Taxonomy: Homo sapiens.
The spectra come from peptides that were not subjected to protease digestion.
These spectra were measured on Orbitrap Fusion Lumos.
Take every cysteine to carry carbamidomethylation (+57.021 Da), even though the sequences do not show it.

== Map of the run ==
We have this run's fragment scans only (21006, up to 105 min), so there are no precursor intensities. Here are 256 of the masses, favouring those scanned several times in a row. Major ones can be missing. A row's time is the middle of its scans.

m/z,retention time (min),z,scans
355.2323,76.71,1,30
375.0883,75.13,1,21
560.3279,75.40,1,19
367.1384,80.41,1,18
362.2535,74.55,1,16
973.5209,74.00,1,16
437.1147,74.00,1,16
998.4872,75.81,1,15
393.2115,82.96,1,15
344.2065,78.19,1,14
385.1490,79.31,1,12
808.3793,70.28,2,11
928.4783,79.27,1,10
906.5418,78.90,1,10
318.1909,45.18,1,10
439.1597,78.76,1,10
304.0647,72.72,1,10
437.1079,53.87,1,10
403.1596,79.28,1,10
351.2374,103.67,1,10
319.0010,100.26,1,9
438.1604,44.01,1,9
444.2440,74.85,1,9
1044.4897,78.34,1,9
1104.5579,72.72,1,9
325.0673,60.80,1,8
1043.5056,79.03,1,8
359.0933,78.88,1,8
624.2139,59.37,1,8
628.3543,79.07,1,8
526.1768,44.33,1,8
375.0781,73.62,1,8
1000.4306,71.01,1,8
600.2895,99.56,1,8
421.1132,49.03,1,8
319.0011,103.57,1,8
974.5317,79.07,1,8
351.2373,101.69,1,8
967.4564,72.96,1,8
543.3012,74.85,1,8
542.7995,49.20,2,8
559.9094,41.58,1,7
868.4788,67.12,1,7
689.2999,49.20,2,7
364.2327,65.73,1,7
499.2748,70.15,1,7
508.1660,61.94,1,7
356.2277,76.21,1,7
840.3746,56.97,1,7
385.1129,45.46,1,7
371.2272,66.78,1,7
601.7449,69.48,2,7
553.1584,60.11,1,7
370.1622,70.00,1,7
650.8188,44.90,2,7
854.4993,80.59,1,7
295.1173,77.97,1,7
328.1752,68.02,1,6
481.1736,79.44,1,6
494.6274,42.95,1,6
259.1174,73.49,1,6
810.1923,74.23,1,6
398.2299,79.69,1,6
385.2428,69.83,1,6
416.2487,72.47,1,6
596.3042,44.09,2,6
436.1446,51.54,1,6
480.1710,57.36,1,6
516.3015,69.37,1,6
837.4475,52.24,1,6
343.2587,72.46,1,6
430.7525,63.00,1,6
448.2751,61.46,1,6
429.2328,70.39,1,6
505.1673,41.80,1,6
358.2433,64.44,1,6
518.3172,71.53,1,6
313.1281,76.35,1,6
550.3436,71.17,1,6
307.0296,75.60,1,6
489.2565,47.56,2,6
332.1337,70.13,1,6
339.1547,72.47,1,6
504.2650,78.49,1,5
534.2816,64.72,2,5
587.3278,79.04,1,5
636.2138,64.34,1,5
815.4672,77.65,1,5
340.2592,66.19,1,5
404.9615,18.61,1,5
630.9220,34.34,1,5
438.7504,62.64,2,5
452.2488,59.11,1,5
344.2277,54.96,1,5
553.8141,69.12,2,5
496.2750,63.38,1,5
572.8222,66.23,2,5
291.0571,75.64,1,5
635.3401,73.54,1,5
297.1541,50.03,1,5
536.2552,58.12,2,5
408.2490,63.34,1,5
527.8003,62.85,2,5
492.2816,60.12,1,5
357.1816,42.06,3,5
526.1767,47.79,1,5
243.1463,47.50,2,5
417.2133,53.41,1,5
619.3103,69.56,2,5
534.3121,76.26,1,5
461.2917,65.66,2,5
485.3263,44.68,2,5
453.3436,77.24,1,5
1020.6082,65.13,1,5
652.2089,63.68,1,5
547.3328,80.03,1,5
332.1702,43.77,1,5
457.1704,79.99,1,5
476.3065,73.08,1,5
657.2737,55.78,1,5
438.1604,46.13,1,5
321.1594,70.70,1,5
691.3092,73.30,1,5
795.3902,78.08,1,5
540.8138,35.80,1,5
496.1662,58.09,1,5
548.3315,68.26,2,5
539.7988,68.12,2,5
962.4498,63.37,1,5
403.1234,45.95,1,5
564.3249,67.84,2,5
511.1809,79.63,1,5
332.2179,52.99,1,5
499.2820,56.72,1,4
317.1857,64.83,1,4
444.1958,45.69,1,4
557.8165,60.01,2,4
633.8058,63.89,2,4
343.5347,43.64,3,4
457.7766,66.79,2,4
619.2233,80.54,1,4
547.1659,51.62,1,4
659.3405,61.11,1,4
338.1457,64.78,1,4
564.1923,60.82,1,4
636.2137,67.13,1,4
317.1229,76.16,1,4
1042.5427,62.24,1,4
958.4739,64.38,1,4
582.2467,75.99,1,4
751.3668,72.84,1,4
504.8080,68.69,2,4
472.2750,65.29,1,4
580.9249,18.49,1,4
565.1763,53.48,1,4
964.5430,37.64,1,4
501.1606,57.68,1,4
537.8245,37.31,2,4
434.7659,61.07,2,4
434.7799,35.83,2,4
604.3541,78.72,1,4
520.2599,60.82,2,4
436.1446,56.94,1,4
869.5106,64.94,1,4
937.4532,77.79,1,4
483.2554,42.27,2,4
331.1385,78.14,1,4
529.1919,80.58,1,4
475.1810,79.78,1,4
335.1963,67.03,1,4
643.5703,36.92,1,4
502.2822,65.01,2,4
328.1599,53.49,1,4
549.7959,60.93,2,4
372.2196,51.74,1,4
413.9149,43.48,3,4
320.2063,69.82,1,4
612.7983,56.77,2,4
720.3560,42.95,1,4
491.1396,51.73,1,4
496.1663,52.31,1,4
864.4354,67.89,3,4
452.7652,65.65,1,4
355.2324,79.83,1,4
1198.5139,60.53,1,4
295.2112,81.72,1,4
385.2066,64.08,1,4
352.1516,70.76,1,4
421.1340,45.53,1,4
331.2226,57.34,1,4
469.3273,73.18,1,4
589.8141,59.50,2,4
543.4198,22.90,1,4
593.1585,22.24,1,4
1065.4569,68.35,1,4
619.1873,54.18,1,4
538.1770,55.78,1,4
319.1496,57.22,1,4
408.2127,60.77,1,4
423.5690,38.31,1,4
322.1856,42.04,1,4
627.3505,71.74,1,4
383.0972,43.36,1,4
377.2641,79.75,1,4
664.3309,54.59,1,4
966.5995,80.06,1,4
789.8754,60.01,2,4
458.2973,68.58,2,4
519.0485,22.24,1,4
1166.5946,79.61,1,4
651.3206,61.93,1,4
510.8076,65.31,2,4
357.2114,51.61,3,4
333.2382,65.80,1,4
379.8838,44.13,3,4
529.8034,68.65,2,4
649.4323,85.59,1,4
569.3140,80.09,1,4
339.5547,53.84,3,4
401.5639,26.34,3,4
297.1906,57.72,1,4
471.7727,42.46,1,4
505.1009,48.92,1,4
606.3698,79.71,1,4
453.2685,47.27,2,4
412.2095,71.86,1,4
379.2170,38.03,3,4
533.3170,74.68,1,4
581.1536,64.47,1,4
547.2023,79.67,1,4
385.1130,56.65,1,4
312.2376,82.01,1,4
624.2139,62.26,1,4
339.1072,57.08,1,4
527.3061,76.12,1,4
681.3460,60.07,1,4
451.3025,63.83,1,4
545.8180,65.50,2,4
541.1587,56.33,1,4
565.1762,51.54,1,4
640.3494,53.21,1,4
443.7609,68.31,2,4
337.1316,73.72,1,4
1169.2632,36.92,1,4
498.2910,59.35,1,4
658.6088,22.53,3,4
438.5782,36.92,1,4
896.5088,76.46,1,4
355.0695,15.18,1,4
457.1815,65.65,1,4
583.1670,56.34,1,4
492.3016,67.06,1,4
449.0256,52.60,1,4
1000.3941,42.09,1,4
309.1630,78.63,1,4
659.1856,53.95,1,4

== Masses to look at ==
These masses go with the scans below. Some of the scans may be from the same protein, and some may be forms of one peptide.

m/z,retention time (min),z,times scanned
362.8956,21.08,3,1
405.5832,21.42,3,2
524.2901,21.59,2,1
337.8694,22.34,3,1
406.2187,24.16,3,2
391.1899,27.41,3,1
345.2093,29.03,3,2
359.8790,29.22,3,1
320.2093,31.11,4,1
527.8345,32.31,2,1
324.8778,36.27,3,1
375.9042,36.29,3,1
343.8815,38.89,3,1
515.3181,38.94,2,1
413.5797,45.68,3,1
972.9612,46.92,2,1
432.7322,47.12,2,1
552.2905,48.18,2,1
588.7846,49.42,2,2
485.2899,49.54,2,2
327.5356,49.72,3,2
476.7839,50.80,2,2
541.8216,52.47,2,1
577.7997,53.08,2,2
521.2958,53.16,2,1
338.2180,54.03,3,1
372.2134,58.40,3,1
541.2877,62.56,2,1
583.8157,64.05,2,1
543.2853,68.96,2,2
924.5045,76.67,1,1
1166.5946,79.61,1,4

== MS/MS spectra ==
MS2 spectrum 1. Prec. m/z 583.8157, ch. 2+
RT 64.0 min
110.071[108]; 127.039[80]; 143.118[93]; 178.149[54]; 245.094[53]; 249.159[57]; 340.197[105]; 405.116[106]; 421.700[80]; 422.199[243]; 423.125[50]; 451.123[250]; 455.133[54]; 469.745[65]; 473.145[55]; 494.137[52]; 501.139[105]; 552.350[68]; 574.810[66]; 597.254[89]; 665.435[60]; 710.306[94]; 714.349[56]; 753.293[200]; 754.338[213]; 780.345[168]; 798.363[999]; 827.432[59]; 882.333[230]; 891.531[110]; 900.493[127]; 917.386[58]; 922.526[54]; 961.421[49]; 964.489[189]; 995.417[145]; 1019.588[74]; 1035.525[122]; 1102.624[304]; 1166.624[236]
Assigned peaks: y3 340.197 | y5 552.350 | y6 665.435 | y8 922.526 | y9 1019.588 | b2 245.094 | b6 714.349 | b7 827.432 | b8 964.489 | b9 1035.525 | b8-CH4SO 900.493 | parent-H2O++ 574.810 | parent 1166.624 | immonium H 110.071
Putative peptide: M(+15.99)PEQIVIHAL 99%
From: Cohesin subunit SA-2 (STAG2, Q8N3U4)

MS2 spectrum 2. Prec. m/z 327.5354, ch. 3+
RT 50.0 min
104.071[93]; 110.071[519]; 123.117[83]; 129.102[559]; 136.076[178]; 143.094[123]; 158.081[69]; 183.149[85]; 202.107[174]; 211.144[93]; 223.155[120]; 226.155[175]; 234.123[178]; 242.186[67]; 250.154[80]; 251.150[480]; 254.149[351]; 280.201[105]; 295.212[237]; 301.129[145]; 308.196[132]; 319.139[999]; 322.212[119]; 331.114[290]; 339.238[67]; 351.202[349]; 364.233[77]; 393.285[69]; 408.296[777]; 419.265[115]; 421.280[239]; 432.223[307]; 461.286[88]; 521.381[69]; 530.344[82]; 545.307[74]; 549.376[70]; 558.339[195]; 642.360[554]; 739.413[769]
Assigned peaks: y2 319.139 | y3 432.223 | y4 545.307 | y5 642.360 | y6 739.413 | b2 242.186 | b3 339.238 | b5 549.376 | y2-H2O 301.129 | b3-NH3 322.212 | b4-NH3 419.265 | a5 521.381 | internal-PI-CO 183.149 | internal-PI 211.144 | internal-IH-CO 223.155 | internal-KP 226.155 | internal-IH 251.150 | internal-PPI 308.196 | internal-IIH 364.233 | internal-PPII 421.280 | internal-PIIH 461.286 | internal-PPIIH 558.339 | immonium H 110.071 | immonium Y 136.076
Putative peptide: IKPPIIHY 99%
From: Serine/threonine-protein kinase tousled-like 2 (TLK2, Q86UE8) (or a close relative)

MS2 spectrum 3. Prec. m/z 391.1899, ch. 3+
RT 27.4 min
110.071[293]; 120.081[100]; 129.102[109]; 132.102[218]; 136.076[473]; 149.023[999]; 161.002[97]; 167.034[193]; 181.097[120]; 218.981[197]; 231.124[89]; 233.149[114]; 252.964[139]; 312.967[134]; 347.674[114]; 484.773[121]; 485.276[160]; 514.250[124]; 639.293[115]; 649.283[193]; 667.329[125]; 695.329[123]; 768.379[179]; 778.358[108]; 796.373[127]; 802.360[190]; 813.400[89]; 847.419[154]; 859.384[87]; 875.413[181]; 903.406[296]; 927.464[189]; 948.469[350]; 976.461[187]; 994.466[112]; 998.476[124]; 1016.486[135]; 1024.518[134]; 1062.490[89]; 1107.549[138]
Assigned peaks: y1 132.102 | y2 233.149 | y7 927.464 | y8 1024.518 | b5 639.293 | b2-CH4SO 181.097 | b7-CH4SO 875.413 | b8-CH4SO 976.461 | immonium H 110.071 | immonium Y 136.076
Putative peptide: M(+15.99)PHEKHYTL 98%
From: Serine/threonine-protein kinase PLK4 (PLK4, O00444)

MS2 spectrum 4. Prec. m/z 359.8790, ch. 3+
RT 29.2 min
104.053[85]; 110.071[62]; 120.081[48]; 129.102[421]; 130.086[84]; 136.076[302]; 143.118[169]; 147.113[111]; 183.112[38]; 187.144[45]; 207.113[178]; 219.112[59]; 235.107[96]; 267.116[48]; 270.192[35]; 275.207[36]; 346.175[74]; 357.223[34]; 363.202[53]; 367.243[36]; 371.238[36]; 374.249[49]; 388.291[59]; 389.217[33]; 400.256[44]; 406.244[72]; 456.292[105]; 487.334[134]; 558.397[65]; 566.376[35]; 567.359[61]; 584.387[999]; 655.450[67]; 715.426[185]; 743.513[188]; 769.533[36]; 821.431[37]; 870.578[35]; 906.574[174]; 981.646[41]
Assigned peaks: y1 147.113 | y3 374.249 | y4 487.334 | y5 584.387 | y6 715.426 | b3 363.202 | y1-H2O 129.102 | y1-NH3 130.086 | y3-NH3 357.223 | y5-NH3 567.359 | b2-NH3 183.112 | b3-NH3 346.175 | internal-AY-CO 207.113 | internal-AY 235.107 | internal-LR 270.192 | internal-PLR 367.243 | immonium M 104.053 | immonium Y 136.076
Putative peptide: KAYMPLRAK 99%
From: PHD finger protein 19 (PHF19, Q5T6S3)

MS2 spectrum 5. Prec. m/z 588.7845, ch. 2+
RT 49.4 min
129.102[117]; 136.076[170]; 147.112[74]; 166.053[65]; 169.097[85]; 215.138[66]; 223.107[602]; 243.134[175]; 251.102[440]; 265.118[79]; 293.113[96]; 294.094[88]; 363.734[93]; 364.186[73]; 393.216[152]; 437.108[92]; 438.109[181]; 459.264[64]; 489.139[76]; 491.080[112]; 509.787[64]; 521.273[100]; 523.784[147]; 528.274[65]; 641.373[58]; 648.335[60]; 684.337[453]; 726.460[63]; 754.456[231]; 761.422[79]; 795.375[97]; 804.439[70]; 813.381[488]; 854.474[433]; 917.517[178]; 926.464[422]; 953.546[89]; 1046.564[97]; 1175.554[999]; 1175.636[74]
Assigned peaks: y1 166.053 | y2 265.118 | y3 393.216 | y4 521.273 | y5 684.337 | y6 813.381 | y7 926.464 | b2 251.102 | b3 364.186 | y6-H2O 795.375 | a2 223.107 | internal-LE-CO 215.138 | internal-LE 243.134 | internal-EY 293.113 | immonium Y 136.076
Putative peptide: SYLEYQKVM(+15.99) 99%
From: Structural maintenance of chromosomes protein 2 (SMC2, O95347)

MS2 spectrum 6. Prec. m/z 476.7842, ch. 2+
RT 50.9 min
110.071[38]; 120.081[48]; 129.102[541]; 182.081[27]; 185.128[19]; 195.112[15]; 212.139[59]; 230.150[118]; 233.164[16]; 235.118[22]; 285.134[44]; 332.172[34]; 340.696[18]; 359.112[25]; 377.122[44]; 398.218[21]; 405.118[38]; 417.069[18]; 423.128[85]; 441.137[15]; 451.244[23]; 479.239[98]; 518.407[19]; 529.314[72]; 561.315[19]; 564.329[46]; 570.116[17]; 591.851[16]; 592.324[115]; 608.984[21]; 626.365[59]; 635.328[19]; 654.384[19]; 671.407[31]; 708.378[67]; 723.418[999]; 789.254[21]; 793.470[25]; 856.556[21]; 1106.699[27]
Assigned peaks: y4 529.314 | y5 626.365 | y6 723.418 | b2 230.150 | b5 561.315 | b6 708.378 | b2-H2O 212.139 | internal-PP 195.112 | internal-PH 235.118 | internal-HF 285.134 | internal-PPH 332.172 | internal-HFI 398.218 | internal-PPHF 479.239 | internal-PPHFI 592.324 | immonium H 110.071 | immonium F 120.081
Putative peptide: TKPPHFIL 95%
From: Protein mono-ADP-ribosyltransferase PARP12 (PARP12, Q9H0J9)

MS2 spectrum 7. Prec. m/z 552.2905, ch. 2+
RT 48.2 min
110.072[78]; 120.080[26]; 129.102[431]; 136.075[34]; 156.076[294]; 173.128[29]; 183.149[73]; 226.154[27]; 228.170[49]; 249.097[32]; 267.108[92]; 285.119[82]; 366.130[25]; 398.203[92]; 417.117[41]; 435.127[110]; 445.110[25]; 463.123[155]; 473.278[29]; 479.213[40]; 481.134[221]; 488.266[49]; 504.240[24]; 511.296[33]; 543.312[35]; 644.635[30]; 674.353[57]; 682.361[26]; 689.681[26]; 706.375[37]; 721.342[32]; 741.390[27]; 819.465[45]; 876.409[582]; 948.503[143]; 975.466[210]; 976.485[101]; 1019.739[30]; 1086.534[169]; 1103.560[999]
Assigned peaks: y1 156.076 | y2 285.119 | y3 398.203 | b6 706.375 | b7 819.465 | b8 948.503 | y2-H2O 267.108 | immonium H 110.072 | immonium F 120.080
Putative peptide: KFTVETLEH 90%
From: Ankyrin repeat- and BTB/POZ domain-containing protein 3 (ABTB3, A6QL63)

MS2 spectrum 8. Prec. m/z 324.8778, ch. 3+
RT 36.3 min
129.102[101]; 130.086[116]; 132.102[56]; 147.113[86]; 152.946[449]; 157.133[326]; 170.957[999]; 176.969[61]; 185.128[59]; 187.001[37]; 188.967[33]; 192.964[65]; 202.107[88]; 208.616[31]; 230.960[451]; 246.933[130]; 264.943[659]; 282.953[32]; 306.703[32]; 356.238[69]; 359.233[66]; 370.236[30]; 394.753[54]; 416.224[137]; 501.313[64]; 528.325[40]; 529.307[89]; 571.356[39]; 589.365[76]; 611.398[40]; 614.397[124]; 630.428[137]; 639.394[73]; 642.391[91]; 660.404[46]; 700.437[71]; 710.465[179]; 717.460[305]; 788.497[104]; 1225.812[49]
Assigned peaks: y1 147.113 | y5 630.428 | y6 717.460 | y6++ 359.233 | y7 788.497 | y7++ 394.753 | b2 185.128 | y1-H2O 129.102 | y1-NH3 130.086 | y6-NH3 700.437 | a2 157.133 | internal-ASTR 416.224
Putative peptide: ALASTRILK 99%
From: Golgi-associated plant pathogenesis-related protein 1 (GLIPR2, Q9H4G4)

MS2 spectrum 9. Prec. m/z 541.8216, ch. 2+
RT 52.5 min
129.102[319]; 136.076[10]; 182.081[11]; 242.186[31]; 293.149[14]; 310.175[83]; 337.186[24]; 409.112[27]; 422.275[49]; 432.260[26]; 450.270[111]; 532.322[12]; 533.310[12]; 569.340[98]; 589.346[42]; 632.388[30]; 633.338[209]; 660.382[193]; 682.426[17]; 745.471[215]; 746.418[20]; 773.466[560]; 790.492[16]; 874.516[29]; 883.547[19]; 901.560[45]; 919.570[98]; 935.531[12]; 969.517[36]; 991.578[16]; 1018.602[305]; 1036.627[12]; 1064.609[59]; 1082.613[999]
Assigned peaks: y1 182.081 | y2 310.175 | b4 532.322 | b5 589.346 | b6 660.382 | b7 773.466 | b8 901.560 | y2-NH3 293.149 | b8-H2O 883.547 | a6 632.388 | a7 745.471 | parent-NH3++ 533.310 | immonium Y 136.076
Putative peptide: RVYLGALKY 99%
From: Pre-mRNA-processing-splicing factor 8 (PRPF8, Q6P2Q9)

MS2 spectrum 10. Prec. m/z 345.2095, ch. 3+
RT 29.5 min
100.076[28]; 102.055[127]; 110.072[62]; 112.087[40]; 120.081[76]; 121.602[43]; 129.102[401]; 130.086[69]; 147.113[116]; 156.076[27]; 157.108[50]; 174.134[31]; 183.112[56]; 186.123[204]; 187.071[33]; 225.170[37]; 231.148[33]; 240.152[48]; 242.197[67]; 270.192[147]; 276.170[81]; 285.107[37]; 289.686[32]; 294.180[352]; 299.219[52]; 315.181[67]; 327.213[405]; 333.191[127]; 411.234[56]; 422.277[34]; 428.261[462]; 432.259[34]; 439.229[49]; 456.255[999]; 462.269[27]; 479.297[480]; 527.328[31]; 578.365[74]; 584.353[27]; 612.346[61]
Assigned peaks: y2 294.180 | y3 422.277 | y4 479.297 | y4++ 240.152 | y5 578.365 | y5++ 289.686 | b2 270.192 | b3 327.213 | b4 456.255 | b6 612.346 | y2-H2O 276.170 | y4-NH3 462.269 | b4-NH3 439.229 | a2 242.197 | a3 299.219 | a4 428.261 | a6 584.353 | internal-GK 186.123 | internal-GE 187.071 | immonium E 102.055 | immonium R-NH3 112.087 | immonium F 120.081
Putative peptide: RIGEVGKKF 99%
From: TBC1 domain family member 9B (TBC1D9B, Q66K14)

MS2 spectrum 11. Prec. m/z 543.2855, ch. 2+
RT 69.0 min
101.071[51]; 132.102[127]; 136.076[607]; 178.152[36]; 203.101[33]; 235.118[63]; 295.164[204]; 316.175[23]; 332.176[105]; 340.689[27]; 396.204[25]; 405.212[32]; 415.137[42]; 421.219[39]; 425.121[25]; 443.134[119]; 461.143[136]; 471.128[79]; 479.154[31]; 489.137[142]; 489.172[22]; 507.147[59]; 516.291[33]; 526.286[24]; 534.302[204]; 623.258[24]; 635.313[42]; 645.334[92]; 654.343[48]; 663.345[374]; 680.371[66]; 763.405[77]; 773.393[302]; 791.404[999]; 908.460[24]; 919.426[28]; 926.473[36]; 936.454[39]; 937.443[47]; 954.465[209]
Assigned peaks: y1 132.102 | y2 295.164 | b2 235.118 | b4 421.219 | b5 534.302 | b6 663.345 | b6++ 332.176 | b7 791.404 | b7++ 396.204 | b8 954.465 | y3-H2O 405.212 | b3-H2O 316.175 | b5-H2O 516.291 | b6-H2O 645.334 | b7-H2O 773.393 | b8-H2O 936.454 | b8-NH3 937.443 | a7 763.405 | a8 926.473 | internal-PVSLE 526.286 | internal-PVSLEQ 654.343 | immonium Q 101.071 | immonium Y 136.076
Putative peptide: HPVSLEQYL 99%
From: 26S proteasome non-ATPase regulatory subunit 8 (PSMD8, P48556)

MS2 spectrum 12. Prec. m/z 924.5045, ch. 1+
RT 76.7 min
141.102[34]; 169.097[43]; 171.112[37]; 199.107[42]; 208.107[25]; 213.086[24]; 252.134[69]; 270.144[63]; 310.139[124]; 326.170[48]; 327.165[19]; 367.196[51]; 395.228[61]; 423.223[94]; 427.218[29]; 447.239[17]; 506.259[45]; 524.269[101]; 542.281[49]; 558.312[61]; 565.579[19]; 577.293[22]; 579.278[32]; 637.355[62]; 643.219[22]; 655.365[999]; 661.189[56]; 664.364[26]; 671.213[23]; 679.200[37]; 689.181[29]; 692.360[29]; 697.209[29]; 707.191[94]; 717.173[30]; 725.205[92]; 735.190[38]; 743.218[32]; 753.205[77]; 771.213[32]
Assigned peaks: y5 558.312 | y6 655.365 | b2 199.107 | b3 270.144 | b4 367.196 | b6 579.278 | b7 692.360 | y6-H2O 637.355 | a2 171.112 | a7 664.364 | internal-PA-CO 141.102 | internal-PA 169.097 | internal-PD 213.086 | internal-PPD 310.139 | internal-PDL 326.170 | internal-PPDL 423.223 | internal-PDLT 427.218 | internal-PPDLT 524.269
Putative peptide: TPAPPDLTL 99%
From: Protein-glucosylgalactosylhydroxylysine glucosidase (PGGHG, Q32M88)

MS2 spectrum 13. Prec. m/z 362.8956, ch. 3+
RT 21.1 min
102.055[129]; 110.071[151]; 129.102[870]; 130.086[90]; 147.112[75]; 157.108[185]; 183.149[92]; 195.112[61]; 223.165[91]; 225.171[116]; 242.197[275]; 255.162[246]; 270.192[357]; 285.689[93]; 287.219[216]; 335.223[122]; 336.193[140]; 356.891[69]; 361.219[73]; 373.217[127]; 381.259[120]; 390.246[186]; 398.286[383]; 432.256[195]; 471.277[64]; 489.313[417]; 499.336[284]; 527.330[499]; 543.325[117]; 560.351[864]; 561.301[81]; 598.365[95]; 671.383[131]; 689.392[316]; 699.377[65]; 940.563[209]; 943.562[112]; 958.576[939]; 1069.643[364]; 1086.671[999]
Assigned peaks: y1 147.112 | y3 390.246 | y4 489.313 | y5 560.351 | y6 689.392 | b2 270.192 | b3 398.286 | b4 527.330 | b5 598.365 | b8 940.563 | y1-H2O 129.102 | y1-NH3 130.086 | y3-NH3 373.217 | y5-NH3 543.325 | y6-H2O 671.383 | y6-H2O++ 336.193 | b3-NH3 381.259 | b4-H2O++ 255.162 | a2 242.197 | a4 499.336 | parent-H2O+++ 356.891 | parent 1086.671 | immonium E 102.055
Putative peptide: RIKEAVRSK 99%
From: Kinesin-1 heavy chain (KIF5B, P33176)

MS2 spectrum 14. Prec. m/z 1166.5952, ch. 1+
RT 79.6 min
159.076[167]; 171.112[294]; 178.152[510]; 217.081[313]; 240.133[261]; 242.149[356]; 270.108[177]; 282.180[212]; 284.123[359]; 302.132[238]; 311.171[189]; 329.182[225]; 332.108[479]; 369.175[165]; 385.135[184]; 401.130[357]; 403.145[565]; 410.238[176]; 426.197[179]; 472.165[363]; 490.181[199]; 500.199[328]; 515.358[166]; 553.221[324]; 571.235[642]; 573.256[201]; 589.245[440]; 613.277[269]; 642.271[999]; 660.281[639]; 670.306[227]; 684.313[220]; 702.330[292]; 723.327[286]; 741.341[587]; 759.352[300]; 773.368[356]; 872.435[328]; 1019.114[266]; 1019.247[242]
Assigned peaks: b2 171.112 | b3 242.149 | b4 329.182 | b6 573.256 | b7 660.281 | b8 759.352 | b9 872.435 | b7-H2O 642.271 | b8-H2O 741.341 | internal-DSV-H2O 284.123 | internal-DSV 302.132 | internal-SED 332.108 | internal-ASED 403.145
Putative peptide: AVASEDSVLLY 99%
From: Chromatin assembly factor 1 subunit B (CHAF1B, Q13112)

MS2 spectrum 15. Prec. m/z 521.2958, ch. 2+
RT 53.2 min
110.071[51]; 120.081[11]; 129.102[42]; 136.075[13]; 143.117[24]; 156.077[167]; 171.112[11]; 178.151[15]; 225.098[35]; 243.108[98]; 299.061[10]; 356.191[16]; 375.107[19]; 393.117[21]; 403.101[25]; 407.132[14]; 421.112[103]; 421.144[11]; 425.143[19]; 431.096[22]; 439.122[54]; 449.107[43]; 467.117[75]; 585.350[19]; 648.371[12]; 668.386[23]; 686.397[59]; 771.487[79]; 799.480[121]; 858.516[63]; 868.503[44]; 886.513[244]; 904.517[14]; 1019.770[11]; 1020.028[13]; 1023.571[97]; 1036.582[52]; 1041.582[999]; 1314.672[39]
Assigned peaks: y1 156.077 | y2 243.108 | y3 356.191 | b5 585.350 | b6 686.397 | b7 799.480 | b8 886.513 | y2-H2O 225.098 | b6-H2O 668.386 | b8-H2O 868.503 | a7 771.487 | a8 858.516 | parent 1041.582 | immonium H 110.071 | immonium F 120.081
Putative peptide: RLPAFTLSH 99%
From: BOS complex subunit NCLN (NCLN, Q969V3)

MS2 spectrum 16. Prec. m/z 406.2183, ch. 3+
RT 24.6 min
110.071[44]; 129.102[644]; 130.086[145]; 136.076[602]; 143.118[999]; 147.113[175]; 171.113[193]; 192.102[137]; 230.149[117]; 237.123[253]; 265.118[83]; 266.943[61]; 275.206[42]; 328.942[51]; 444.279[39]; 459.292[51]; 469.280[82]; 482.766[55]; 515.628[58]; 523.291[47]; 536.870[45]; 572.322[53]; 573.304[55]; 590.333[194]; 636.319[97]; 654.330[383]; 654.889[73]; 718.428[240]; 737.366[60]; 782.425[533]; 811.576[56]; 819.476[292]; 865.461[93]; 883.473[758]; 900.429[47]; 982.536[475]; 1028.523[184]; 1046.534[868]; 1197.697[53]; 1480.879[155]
Assigned peaks: y1 147.113 | y2 275.206 | y4 523.291 | y5 654.330 | y6 782.425 | y7 883.473 | y8 1046.534 | y9++ 573.304 | b2 171.113 | y1-H2O 129.102 | y1-NH3 130.086 | y4-CH4SO 459.292 | y5-CH4SO 590.333 | y5-H2O 636.319 | y6-CH4SO 718.428 | y7-CH4SO 819.476 | y7-H2O 865.461 | y8-CH4SO 982.536 | y8-H2O 1028.523 | a2 143.118 | internal-TK 230.149 | internal-YT-CO 237.123 | internal-YT 265.118 | immonium Y 136.076
Putative peptide: AVYTKMM(+15.99)TKK 95%
From: Glucose-6-phosphate 1-dehydrogenase (G6PD, P11413)

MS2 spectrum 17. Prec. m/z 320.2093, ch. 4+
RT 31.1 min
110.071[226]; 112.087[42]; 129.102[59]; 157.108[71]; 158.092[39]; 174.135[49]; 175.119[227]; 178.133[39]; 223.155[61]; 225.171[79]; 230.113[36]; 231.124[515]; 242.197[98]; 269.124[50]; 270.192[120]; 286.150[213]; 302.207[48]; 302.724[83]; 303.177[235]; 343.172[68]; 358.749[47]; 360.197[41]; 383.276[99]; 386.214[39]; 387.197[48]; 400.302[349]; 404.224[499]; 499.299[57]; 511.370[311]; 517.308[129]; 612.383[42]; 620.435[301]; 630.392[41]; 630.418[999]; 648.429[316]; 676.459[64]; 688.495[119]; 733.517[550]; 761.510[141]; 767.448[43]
Assigned peaks: y1 175.119 | y2 303.177 | y3 404.224 | y4 517.308 | y5 630.392 | y6 767.448 | b2 270.192 | b3 383.276 | b4 511.370 | b5 648.429 | b6 761.510 | y1-H2O 157.108 | y1-NH3 158.092 | y2-NH3 286.150 | y3-H2O 386.214 | y3-NH3 387.197 | y4-H2O 499.299 | y5-H2O 612.383 | b5-H2O 630.418 | a2 242.197 | a5 620.435 | a6 733.517 | internal-TQ 230.113 | immonium H 110.071 | immonium R-NH3 112.087
Putative peptide: RILKHILTQR 99%
From: DNA polymerase alpha subunit B (POLA2, Q14181)

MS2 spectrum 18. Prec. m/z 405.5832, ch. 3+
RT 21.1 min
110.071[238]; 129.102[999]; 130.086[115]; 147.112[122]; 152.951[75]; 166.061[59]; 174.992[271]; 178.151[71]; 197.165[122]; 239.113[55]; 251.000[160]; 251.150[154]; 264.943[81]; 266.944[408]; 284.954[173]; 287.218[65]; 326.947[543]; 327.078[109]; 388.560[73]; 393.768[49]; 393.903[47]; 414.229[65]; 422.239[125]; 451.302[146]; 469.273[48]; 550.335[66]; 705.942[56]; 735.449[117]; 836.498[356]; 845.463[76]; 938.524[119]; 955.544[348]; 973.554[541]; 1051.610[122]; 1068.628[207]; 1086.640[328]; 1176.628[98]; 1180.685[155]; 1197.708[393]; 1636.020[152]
Assigned peaks: y1 147.112 | y3 422.239 | y4 550.335 | y6 735.449 | y7 836.498 | y8 973.554 | y9 1086.640 | b9 1068.628 | y1-H2O 129.102 | y1-NH3 130.086 | y8-H2O 955.544 | b9-NH3 1051.610 | immonium H 110.071
Putative peptide: KIHTGKKFQK 99%
From: Zinc finger protein 195 (ZNF195, O14628)

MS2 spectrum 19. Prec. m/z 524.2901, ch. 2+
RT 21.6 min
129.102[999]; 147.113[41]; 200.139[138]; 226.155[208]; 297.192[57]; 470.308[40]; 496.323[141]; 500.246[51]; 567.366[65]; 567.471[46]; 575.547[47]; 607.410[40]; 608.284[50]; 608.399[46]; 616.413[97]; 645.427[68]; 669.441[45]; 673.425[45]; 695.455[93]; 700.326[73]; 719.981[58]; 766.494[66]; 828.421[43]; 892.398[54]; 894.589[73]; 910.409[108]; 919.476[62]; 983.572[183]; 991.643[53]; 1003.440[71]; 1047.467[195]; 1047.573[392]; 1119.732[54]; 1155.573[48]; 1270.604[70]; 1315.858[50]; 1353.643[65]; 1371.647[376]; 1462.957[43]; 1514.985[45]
Assigned peaks: none
Putative peptide: no peptide assigned

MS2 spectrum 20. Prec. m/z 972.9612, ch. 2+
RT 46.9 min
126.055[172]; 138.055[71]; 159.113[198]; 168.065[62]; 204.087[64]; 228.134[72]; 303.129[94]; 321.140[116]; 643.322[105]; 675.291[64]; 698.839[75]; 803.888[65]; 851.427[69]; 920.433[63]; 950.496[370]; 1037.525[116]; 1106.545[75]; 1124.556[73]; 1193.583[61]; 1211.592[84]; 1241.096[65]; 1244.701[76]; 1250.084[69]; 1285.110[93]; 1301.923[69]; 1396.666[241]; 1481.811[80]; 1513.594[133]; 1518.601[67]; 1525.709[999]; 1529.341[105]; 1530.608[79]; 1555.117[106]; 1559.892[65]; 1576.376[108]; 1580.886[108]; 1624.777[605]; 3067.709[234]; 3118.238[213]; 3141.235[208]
Assigned peaks: y3 321.140 | b7 851.427 | b8 950.496 | b9 1037.525 | b10 1124.556 | b11 1211.592 | b13 1396.666 | b13++ 698.839 | b14 1525.709 | b15 1624.777 | b17++ 920.433 | y3-H2O 303.129 | b10-H2O 1106.545 | b11-H2O 1193.583 | b15-H2O++ 803.888 | internal-VQ 228.134
Putative peptide: ITQIEHEVSSSGQEVQSS 99%
From: Keratin, type I cytoskeletal 9 (KRT9, P35527) (or a close relative)

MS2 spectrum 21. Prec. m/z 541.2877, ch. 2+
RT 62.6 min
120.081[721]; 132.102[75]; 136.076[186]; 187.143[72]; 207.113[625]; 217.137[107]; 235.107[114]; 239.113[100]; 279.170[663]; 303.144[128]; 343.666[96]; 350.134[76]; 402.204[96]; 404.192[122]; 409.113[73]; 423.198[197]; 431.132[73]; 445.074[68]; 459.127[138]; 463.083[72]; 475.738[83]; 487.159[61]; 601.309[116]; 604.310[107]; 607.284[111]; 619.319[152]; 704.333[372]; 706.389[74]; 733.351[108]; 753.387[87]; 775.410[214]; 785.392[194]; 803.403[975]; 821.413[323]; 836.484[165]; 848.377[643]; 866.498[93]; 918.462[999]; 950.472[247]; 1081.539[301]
Assigned peaks: y1 132.102 | y2 279.170 | b4 423.198 | b6 607.284 | b7 704.333 | b8 803.403 | b8++ 402.204 | b9 950.472 | b9++ 475.738 | b7-H2O++ 343.666 | b8-H2O 785.392 | a8 775.410 | internal-HT 239.113 | immonium F 120.081
Putative peptide: SPHTPSPVFL 99%
From: T-cell surface glycoprotein CD1e, membrane-associated (CD1E, P15812)
Likely interfering peptide: SFDETVTHF [z=2] - b2 235.107 | y2 303.144 | b3 350.134 | y3 404.192 | y5 604.310 | y6 733.351 | y7 848.377

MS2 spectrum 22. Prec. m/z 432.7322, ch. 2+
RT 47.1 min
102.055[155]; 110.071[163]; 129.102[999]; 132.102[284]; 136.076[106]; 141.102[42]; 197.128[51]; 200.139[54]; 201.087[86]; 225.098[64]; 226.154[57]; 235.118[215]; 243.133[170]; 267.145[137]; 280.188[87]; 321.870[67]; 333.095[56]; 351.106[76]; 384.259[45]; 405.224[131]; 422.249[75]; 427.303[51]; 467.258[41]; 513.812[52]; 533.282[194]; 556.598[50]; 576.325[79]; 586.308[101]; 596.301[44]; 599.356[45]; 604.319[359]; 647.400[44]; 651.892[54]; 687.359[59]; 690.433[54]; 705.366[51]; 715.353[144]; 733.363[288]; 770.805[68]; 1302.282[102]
Assigned peaks: y1 132.102 | b2 235.118 | b4 405.224 | b5 533.282 | b5++ 267.145 | b6 604.319 | b7 733.363 | y2-H2O 243.133 | b6-H2O 586.308 | b7-H2O 715.353 | a6 576.325 | a7 705.366 | internal-AE 201.087 | internal-PGIQA 467.258 | internal-PGIQAE 596.301 | immonium E 102.055 | immonium H 110.071
Putative peptide: HPGIQAEL 90%
From: Nuclear pore membrane glycoprotein 210 (NUP210, Q8TEM1)

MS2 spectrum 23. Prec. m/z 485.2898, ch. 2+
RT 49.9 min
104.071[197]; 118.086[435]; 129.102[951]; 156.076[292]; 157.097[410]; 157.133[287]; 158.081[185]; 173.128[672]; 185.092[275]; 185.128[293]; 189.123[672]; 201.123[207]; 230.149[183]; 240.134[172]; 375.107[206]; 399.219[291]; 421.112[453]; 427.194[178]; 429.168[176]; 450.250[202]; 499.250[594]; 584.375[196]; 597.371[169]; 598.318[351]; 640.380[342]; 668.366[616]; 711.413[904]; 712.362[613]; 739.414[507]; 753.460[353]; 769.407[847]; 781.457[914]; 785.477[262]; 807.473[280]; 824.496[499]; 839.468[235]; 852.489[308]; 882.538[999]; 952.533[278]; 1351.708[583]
Assigned peaks: y1 118.086 | y2 189.123 | y8 882.538 | b2 185.092 | b4 427.194 | b6 668.366 | b7 781.457 | b8 852.489 | a2 157.097 | a6 640.380 | a7 753.460 | a8 824.496
Putative peptide: SPNQKLLAV 99%
From: WD repeat-containing protein 3 (WDR3, Q9UNX4)

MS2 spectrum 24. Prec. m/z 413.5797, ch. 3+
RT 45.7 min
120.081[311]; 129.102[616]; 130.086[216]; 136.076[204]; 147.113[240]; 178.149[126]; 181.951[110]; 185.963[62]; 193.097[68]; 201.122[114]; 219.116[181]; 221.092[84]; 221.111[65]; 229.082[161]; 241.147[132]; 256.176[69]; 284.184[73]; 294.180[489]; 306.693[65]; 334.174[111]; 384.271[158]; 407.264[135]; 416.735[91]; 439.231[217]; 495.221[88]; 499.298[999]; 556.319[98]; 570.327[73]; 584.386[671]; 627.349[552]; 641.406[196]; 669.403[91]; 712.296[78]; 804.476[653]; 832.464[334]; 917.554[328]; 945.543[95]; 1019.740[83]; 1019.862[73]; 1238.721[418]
Assigned peaks: y1 147.113 | y2 294.180 | y3 407.264 | y4 570.327 | y5 627.349 | b2 256.176 | b3 384.271 | b4 499.298 | b5++ 306.693 | b6 669.403 | b7 832.464 | b7++ 416.735 | b8 945.543 | y1-H2O 129.102 | y1-NH3 130.086 | b2-NH3++ 120.081 | b4-H2O++ 241.147 | a6 641.406 | a8 917.554 | parent 1238.721 | internal-GY-CO 193.097 | internal-GY 221.092 | internal-IGY 334.174 | immonium Y 136.076
Putative peptide: RVKDIGYIFK 99%
From: Retinoblastoma-associated protein (RB1, P06400)

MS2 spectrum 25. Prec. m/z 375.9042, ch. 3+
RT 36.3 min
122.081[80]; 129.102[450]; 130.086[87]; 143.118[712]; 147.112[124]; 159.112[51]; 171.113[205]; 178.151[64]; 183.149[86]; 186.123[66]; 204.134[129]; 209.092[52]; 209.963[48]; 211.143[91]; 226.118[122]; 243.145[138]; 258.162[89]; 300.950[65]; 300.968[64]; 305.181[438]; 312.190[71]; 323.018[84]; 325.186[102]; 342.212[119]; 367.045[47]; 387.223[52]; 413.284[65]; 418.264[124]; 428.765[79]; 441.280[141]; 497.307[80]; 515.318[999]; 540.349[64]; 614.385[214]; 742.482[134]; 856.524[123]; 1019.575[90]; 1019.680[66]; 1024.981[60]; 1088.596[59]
Assigned peaks: y1 147.112 | y2 204.134 | y3 305.181 | y4 418.264 | y5 515.318 | y5++ 258.162 | y6 614.385 | y7 742.482 | y8 856.524 | y8++ 428.765 | b2 171.113 | y1-H2O 129.102 | y1-NH3 130.086 | y2-H2O 186.123 | y5-H2O 497.307 | a2 143.118 | internal-PL-CO 183.149 | internal-PL 211.143 | internal-NK 243.145 | internal-PLT 312.190 | internal-VNK 342.212 | internal-VVNK 441.280
Putative peptide: AVVNKVPLTGK 99%
From: Transmembrane protein 263 (TMEM263, Q8WUH6)

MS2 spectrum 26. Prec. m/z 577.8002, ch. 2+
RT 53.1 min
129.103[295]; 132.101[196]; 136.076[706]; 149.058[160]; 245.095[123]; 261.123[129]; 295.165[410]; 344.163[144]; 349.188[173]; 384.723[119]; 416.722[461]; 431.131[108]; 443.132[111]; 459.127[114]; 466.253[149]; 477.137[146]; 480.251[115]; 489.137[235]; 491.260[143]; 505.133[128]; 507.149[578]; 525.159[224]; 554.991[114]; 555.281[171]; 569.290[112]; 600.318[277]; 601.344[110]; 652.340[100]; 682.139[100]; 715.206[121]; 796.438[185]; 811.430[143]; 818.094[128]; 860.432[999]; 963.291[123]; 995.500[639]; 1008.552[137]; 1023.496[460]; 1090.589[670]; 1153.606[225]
Assigned peaks: y1 132.101 | y2 295.165 | y4 555.281 | y6 811.430 | b2 245.095 | b3 344.163 | b5 600.318 | b6++ 349.188 | b7 860.432 | b8 1023.496 | b7-CH4SO 796.438 | a8 995.500 | parent-NH3++ 569.290 | internal-PY 261.123 | immonium Y 136.076
Putative peptide: M(+15.99)PVKQPYYL 99%
From: Nonsense-mediated mRNA decay factor SMG7 (SMG7, Q92540)

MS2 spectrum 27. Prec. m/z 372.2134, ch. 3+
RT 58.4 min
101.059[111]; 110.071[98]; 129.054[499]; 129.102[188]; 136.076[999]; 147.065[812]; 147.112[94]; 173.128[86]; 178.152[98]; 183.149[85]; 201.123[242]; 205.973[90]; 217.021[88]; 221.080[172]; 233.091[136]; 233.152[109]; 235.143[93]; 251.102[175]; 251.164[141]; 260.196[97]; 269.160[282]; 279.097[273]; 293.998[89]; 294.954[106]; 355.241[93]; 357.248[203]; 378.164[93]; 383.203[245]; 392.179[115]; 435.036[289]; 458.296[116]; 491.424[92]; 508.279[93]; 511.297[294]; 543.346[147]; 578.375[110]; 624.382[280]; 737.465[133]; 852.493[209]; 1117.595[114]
Assigned peaks: y2 269.160 | y3 383.203 | y4 511.297 | y5 624.382 | y6 737.465 | y7 852.493 | y8++ 508.279 | b3 378.164 | a2 235.143 | internal-YDL 392.179 | immonium H 110.071 | immonium Y 136.076
Putative peptide: VYDLLKNHL 99%
From: M-phase phosphoprotein 8 (MPHOSPH8, Q99549)

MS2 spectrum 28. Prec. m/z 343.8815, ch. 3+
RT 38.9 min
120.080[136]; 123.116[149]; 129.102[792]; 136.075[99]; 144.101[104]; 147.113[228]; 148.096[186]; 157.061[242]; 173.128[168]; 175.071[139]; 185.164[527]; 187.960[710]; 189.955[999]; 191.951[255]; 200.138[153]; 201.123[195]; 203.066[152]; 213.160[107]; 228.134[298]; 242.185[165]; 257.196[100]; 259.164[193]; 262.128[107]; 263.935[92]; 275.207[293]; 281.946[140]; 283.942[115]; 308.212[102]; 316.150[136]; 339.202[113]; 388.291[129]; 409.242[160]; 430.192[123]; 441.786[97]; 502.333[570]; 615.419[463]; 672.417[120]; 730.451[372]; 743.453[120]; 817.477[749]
Assigned peaks: y1 147.113 | y2 275.207 | y3 388.291 | y4 502.333 | y5 615.419 | y5++ 308.212 | y6 730.451 | y7 817.477 | y7++ 409.242 | b2 213.160 | y1-H2O 129.102 | y2-H2O 257.196 | a2 185.164 | internal-LSD 316.150 | internal-SDIN 430.192
Putative peptide: VLSDINLKK 99%
From: Neuroepithelial cell-transforming gene 1 protein (NET1, Q7Z628)

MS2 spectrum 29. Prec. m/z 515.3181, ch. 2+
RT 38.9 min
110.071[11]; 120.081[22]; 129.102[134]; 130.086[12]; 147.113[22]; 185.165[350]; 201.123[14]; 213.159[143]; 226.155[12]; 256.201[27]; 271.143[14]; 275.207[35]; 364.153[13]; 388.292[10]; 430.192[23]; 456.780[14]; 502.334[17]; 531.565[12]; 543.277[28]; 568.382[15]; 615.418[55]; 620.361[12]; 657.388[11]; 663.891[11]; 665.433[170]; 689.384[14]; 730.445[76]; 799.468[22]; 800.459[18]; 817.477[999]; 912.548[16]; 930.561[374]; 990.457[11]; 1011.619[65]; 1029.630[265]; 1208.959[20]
The same neutral mass as scan 28, at another charge and at about the same time. Shared peaks include scan 28's b2, y1, y2, y3, y4, y5, y6 and y7.
Assigned peaks: y1 147.113 | y2 275.207 | y3 388.292 | y4 502.334 | y5 615.418 | y6 730.445 | y7 817.477 | y8 930.561 | b2 213.159 | y1-H2O 129.102 | y1-NH3 130.086 | y7-H2O 799.468 | y8-H2O 912.548 | y8-H2O++ 456.780 | a2 185.165 | parent 1029.630 | internal-LS 201.123 | internal-SDIN 430.192
Putative peptide: VLSDINLKK 99%
From: Neuroepithelial cell-transforming gene 1 protein (NET1, Q7Z628)

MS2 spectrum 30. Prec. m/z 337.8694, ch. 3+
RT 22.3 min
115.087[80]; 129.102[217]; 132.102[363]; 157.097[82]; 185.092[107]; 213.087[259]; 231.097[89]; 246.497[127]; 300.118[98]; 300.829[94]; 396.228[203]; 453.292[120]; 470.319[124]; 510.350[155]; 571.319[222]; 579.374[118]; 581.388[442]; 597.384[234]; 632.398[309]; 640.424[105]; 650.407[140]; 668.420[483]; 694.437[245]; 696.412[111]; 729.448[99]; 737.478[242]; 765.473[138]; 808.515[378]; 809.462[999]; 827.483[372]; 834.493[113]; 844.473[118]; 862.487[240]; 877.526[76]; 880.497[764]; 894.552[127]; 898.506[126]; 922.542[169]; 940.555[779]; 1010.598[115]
Assigned peaks: y1 132.102 | y8 940.555 | b4 453.292 | b5 581.388 | b6 668.420 | b7 765.473 | b8 880.497 | y8-H2O 922.542 | b6-H2O 650.407 | b8-H2O 862.487 | a6 640.424 | a7 737.478 | internal-SPD 300.118 | internal-PRKK 510.350 | internal-PRKKS 597.384 | internal-PRKKSP 694.437
Putative peptide: APRKKSPDL 99%
From: HAUS augmin-like complex subunit 8 (HAUS8, Q9BT25)

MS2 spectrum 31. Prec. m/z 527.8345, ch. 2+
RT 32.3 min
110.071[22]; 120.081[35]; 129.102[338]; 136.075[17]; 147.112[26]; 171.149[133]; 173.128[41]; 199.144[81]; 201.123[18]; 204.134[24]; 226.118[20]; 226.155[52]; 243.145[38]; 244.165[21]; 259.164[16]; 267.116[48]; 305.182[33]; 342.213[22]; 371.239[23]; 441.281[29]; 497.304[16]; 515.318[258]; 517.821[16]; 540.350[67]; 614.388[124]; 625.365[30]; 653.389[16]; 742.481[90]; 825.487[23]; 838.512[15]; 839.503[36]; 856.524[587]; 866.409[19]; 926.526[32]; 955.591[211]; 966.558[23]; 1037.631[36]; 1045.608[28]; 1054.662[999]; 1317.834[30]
Against scan 25, the neutral mass is about 71.04 Da lighter. The peaks in common include that scan's y1, y2, y3, y5, y6, y7 and y8.
Assigned peaks: y1 147.112 | y2 204.134 | y3 305.182 | y5 515.318 | y6 614.388 | y7 742.481 | y8 856.524 | y9 955.591 | b2 199.144 | b4 441.281 | b5 540.350 | y1-H2O 129.102 | y5-H2O 497.304 | y8-H2O 838.512 | y8-NH3 839.503 | a2 171.149 | parent 1054.662 | internal-NK 243.145 | internal-VNK 342.213
Putative peptide: VVNKVPLTGK 99%
From: Transmembrane protein 263 (TMEM263, Q8WUH6)

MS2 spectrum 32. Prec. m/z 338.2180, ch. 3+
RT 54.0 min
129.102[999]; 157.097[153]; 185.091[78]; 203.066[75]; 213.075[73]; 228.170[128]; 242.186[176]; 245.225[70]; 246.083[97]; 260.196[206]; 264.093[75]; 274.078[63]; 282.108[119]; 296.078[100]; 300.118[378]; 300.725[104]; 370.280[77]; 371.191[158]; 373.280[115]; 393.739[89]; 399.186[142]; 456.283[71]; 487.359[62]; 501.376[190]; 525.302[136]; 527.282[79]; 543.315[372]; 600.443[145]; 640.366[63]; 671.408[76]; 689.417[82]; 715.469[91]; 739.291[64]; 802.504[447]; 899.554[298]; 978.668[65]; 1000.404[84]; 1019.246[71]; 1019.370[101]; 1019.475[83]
Assigned peaks: y2 260.196 | y3 373.280 | y4 501.376 | y5 600.443 | y5++ 300.725 | y6 715.469 | y7 802.504 | y8 899.554 | b6 640.366 | y2-H2O 242.186 | internal-PSD-H2O 282.108 | internal-PSD 300.118 | internal-KLK 370.280 | internal-PSDV 399.186 | internal-DVKL 456.283 | internal-PSDVK 527.282
Putative peptide: LPSDVKLKL 99%
From: Helicase MOV-10 (MOV10, Q9HCE1)

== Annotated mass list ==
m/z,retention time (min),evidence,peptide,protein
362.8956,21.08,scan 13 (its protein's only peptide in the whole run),RIKEAVRSK,KIF5B (rests on one peptide)
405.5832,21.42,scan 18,KIHTGKKFQK,ZNF195
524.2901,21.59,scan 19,unknown,-
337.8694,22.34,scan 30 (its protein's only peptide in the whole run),APRKKSPDL,HAUS8 (rests on one peptide)
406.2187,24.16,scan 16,AVYTKMM(+15.99)TKK,G6PD
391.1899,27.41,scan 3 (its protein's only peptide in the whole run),M(+15.99)PHEKHYTL,PLK4 (rests on one peptide)
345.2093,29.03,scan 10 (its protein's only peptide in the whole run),RIGEVGKKF,TBC1D9B (rests on one peptide)
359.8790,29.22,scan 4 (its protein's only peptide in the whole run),KAYMPLRAK,PHF19 (rests on one peptide)
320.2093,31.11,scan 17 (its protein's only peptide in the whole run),RILKHILTQR,POLA2 (rests on one peptide)
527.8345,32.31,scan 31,VVNKVPLTGK,TMEM263
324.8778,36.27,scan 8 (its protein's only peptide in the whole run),ALASTRILK,GLIPR2 (rests on one peptide)
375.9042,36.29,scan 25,AVVNKVPLTGK,TMEM263
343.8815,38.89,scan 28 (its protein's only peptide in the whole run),VLSDINLKK,NET1 (rests on one peptide)
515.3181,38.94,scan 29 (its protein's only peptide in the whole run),VLSDINLKK,NET1 (rests on one peptide)
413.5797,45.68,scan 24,RVKDIGYIFK,RB1
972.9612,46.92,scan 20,ITQIEHEVSSSGQEVQSS,KRT9 (or a close relative)
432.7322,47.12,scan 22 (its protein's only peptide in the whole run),HPGIQAEL,NUP210 (rests on one peptide)
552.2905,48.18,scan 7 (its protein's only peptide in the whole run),KFTVETLEH,ABTB3 (rests on one peptide)
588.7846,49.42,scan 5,SYLEYQKVM(+15.99),SMC2
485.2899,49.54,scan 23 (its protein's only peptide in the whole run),SPNQKLLAV,WDR3 (rests on one peptide)
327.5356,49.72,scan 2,IKPPIIHY,TLK2 (or a close relative)
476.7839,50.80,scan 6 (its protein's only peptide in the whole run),TKPPHFIL,PARP12 (rests on one peptide)
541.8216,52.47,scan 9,RVYLGALKY,PRPF8
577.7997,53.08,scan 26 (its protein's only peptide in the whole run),M(+15.99)PVKQPYYL,SMG7 (rests on one peptide)
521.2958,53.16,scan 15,RLPAFTLSH,NCLN
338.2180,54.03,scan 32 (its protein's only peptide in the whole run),LPSDVKLKL,MOV10 (rests on one peptide)
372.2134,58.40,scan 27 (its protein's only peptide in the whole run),VYDLLKNHL,MPHOSPH8 (rests on one peptide)
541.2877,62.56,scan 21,SPHTPSPVFL,CD1E
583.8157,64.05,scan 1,M(+15.99)PEQIVIHAL,STAG2
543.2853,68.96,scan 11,HPVSLEQYL,PSMD8
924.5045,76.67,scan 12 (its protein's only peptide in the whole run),TPAPPDLTL,PGGHG (rests on one peptide)
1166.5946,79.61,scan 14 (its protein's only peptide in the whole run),AVASEDSVLLY,CHAF1B (rests on one peptide)

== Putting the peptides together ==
- Scans 25 and 31: 2 peptides of Transmembrane protein 263 (TMEM263, Q8WUH6). These scans cover residues 100-110 of its 116 residues.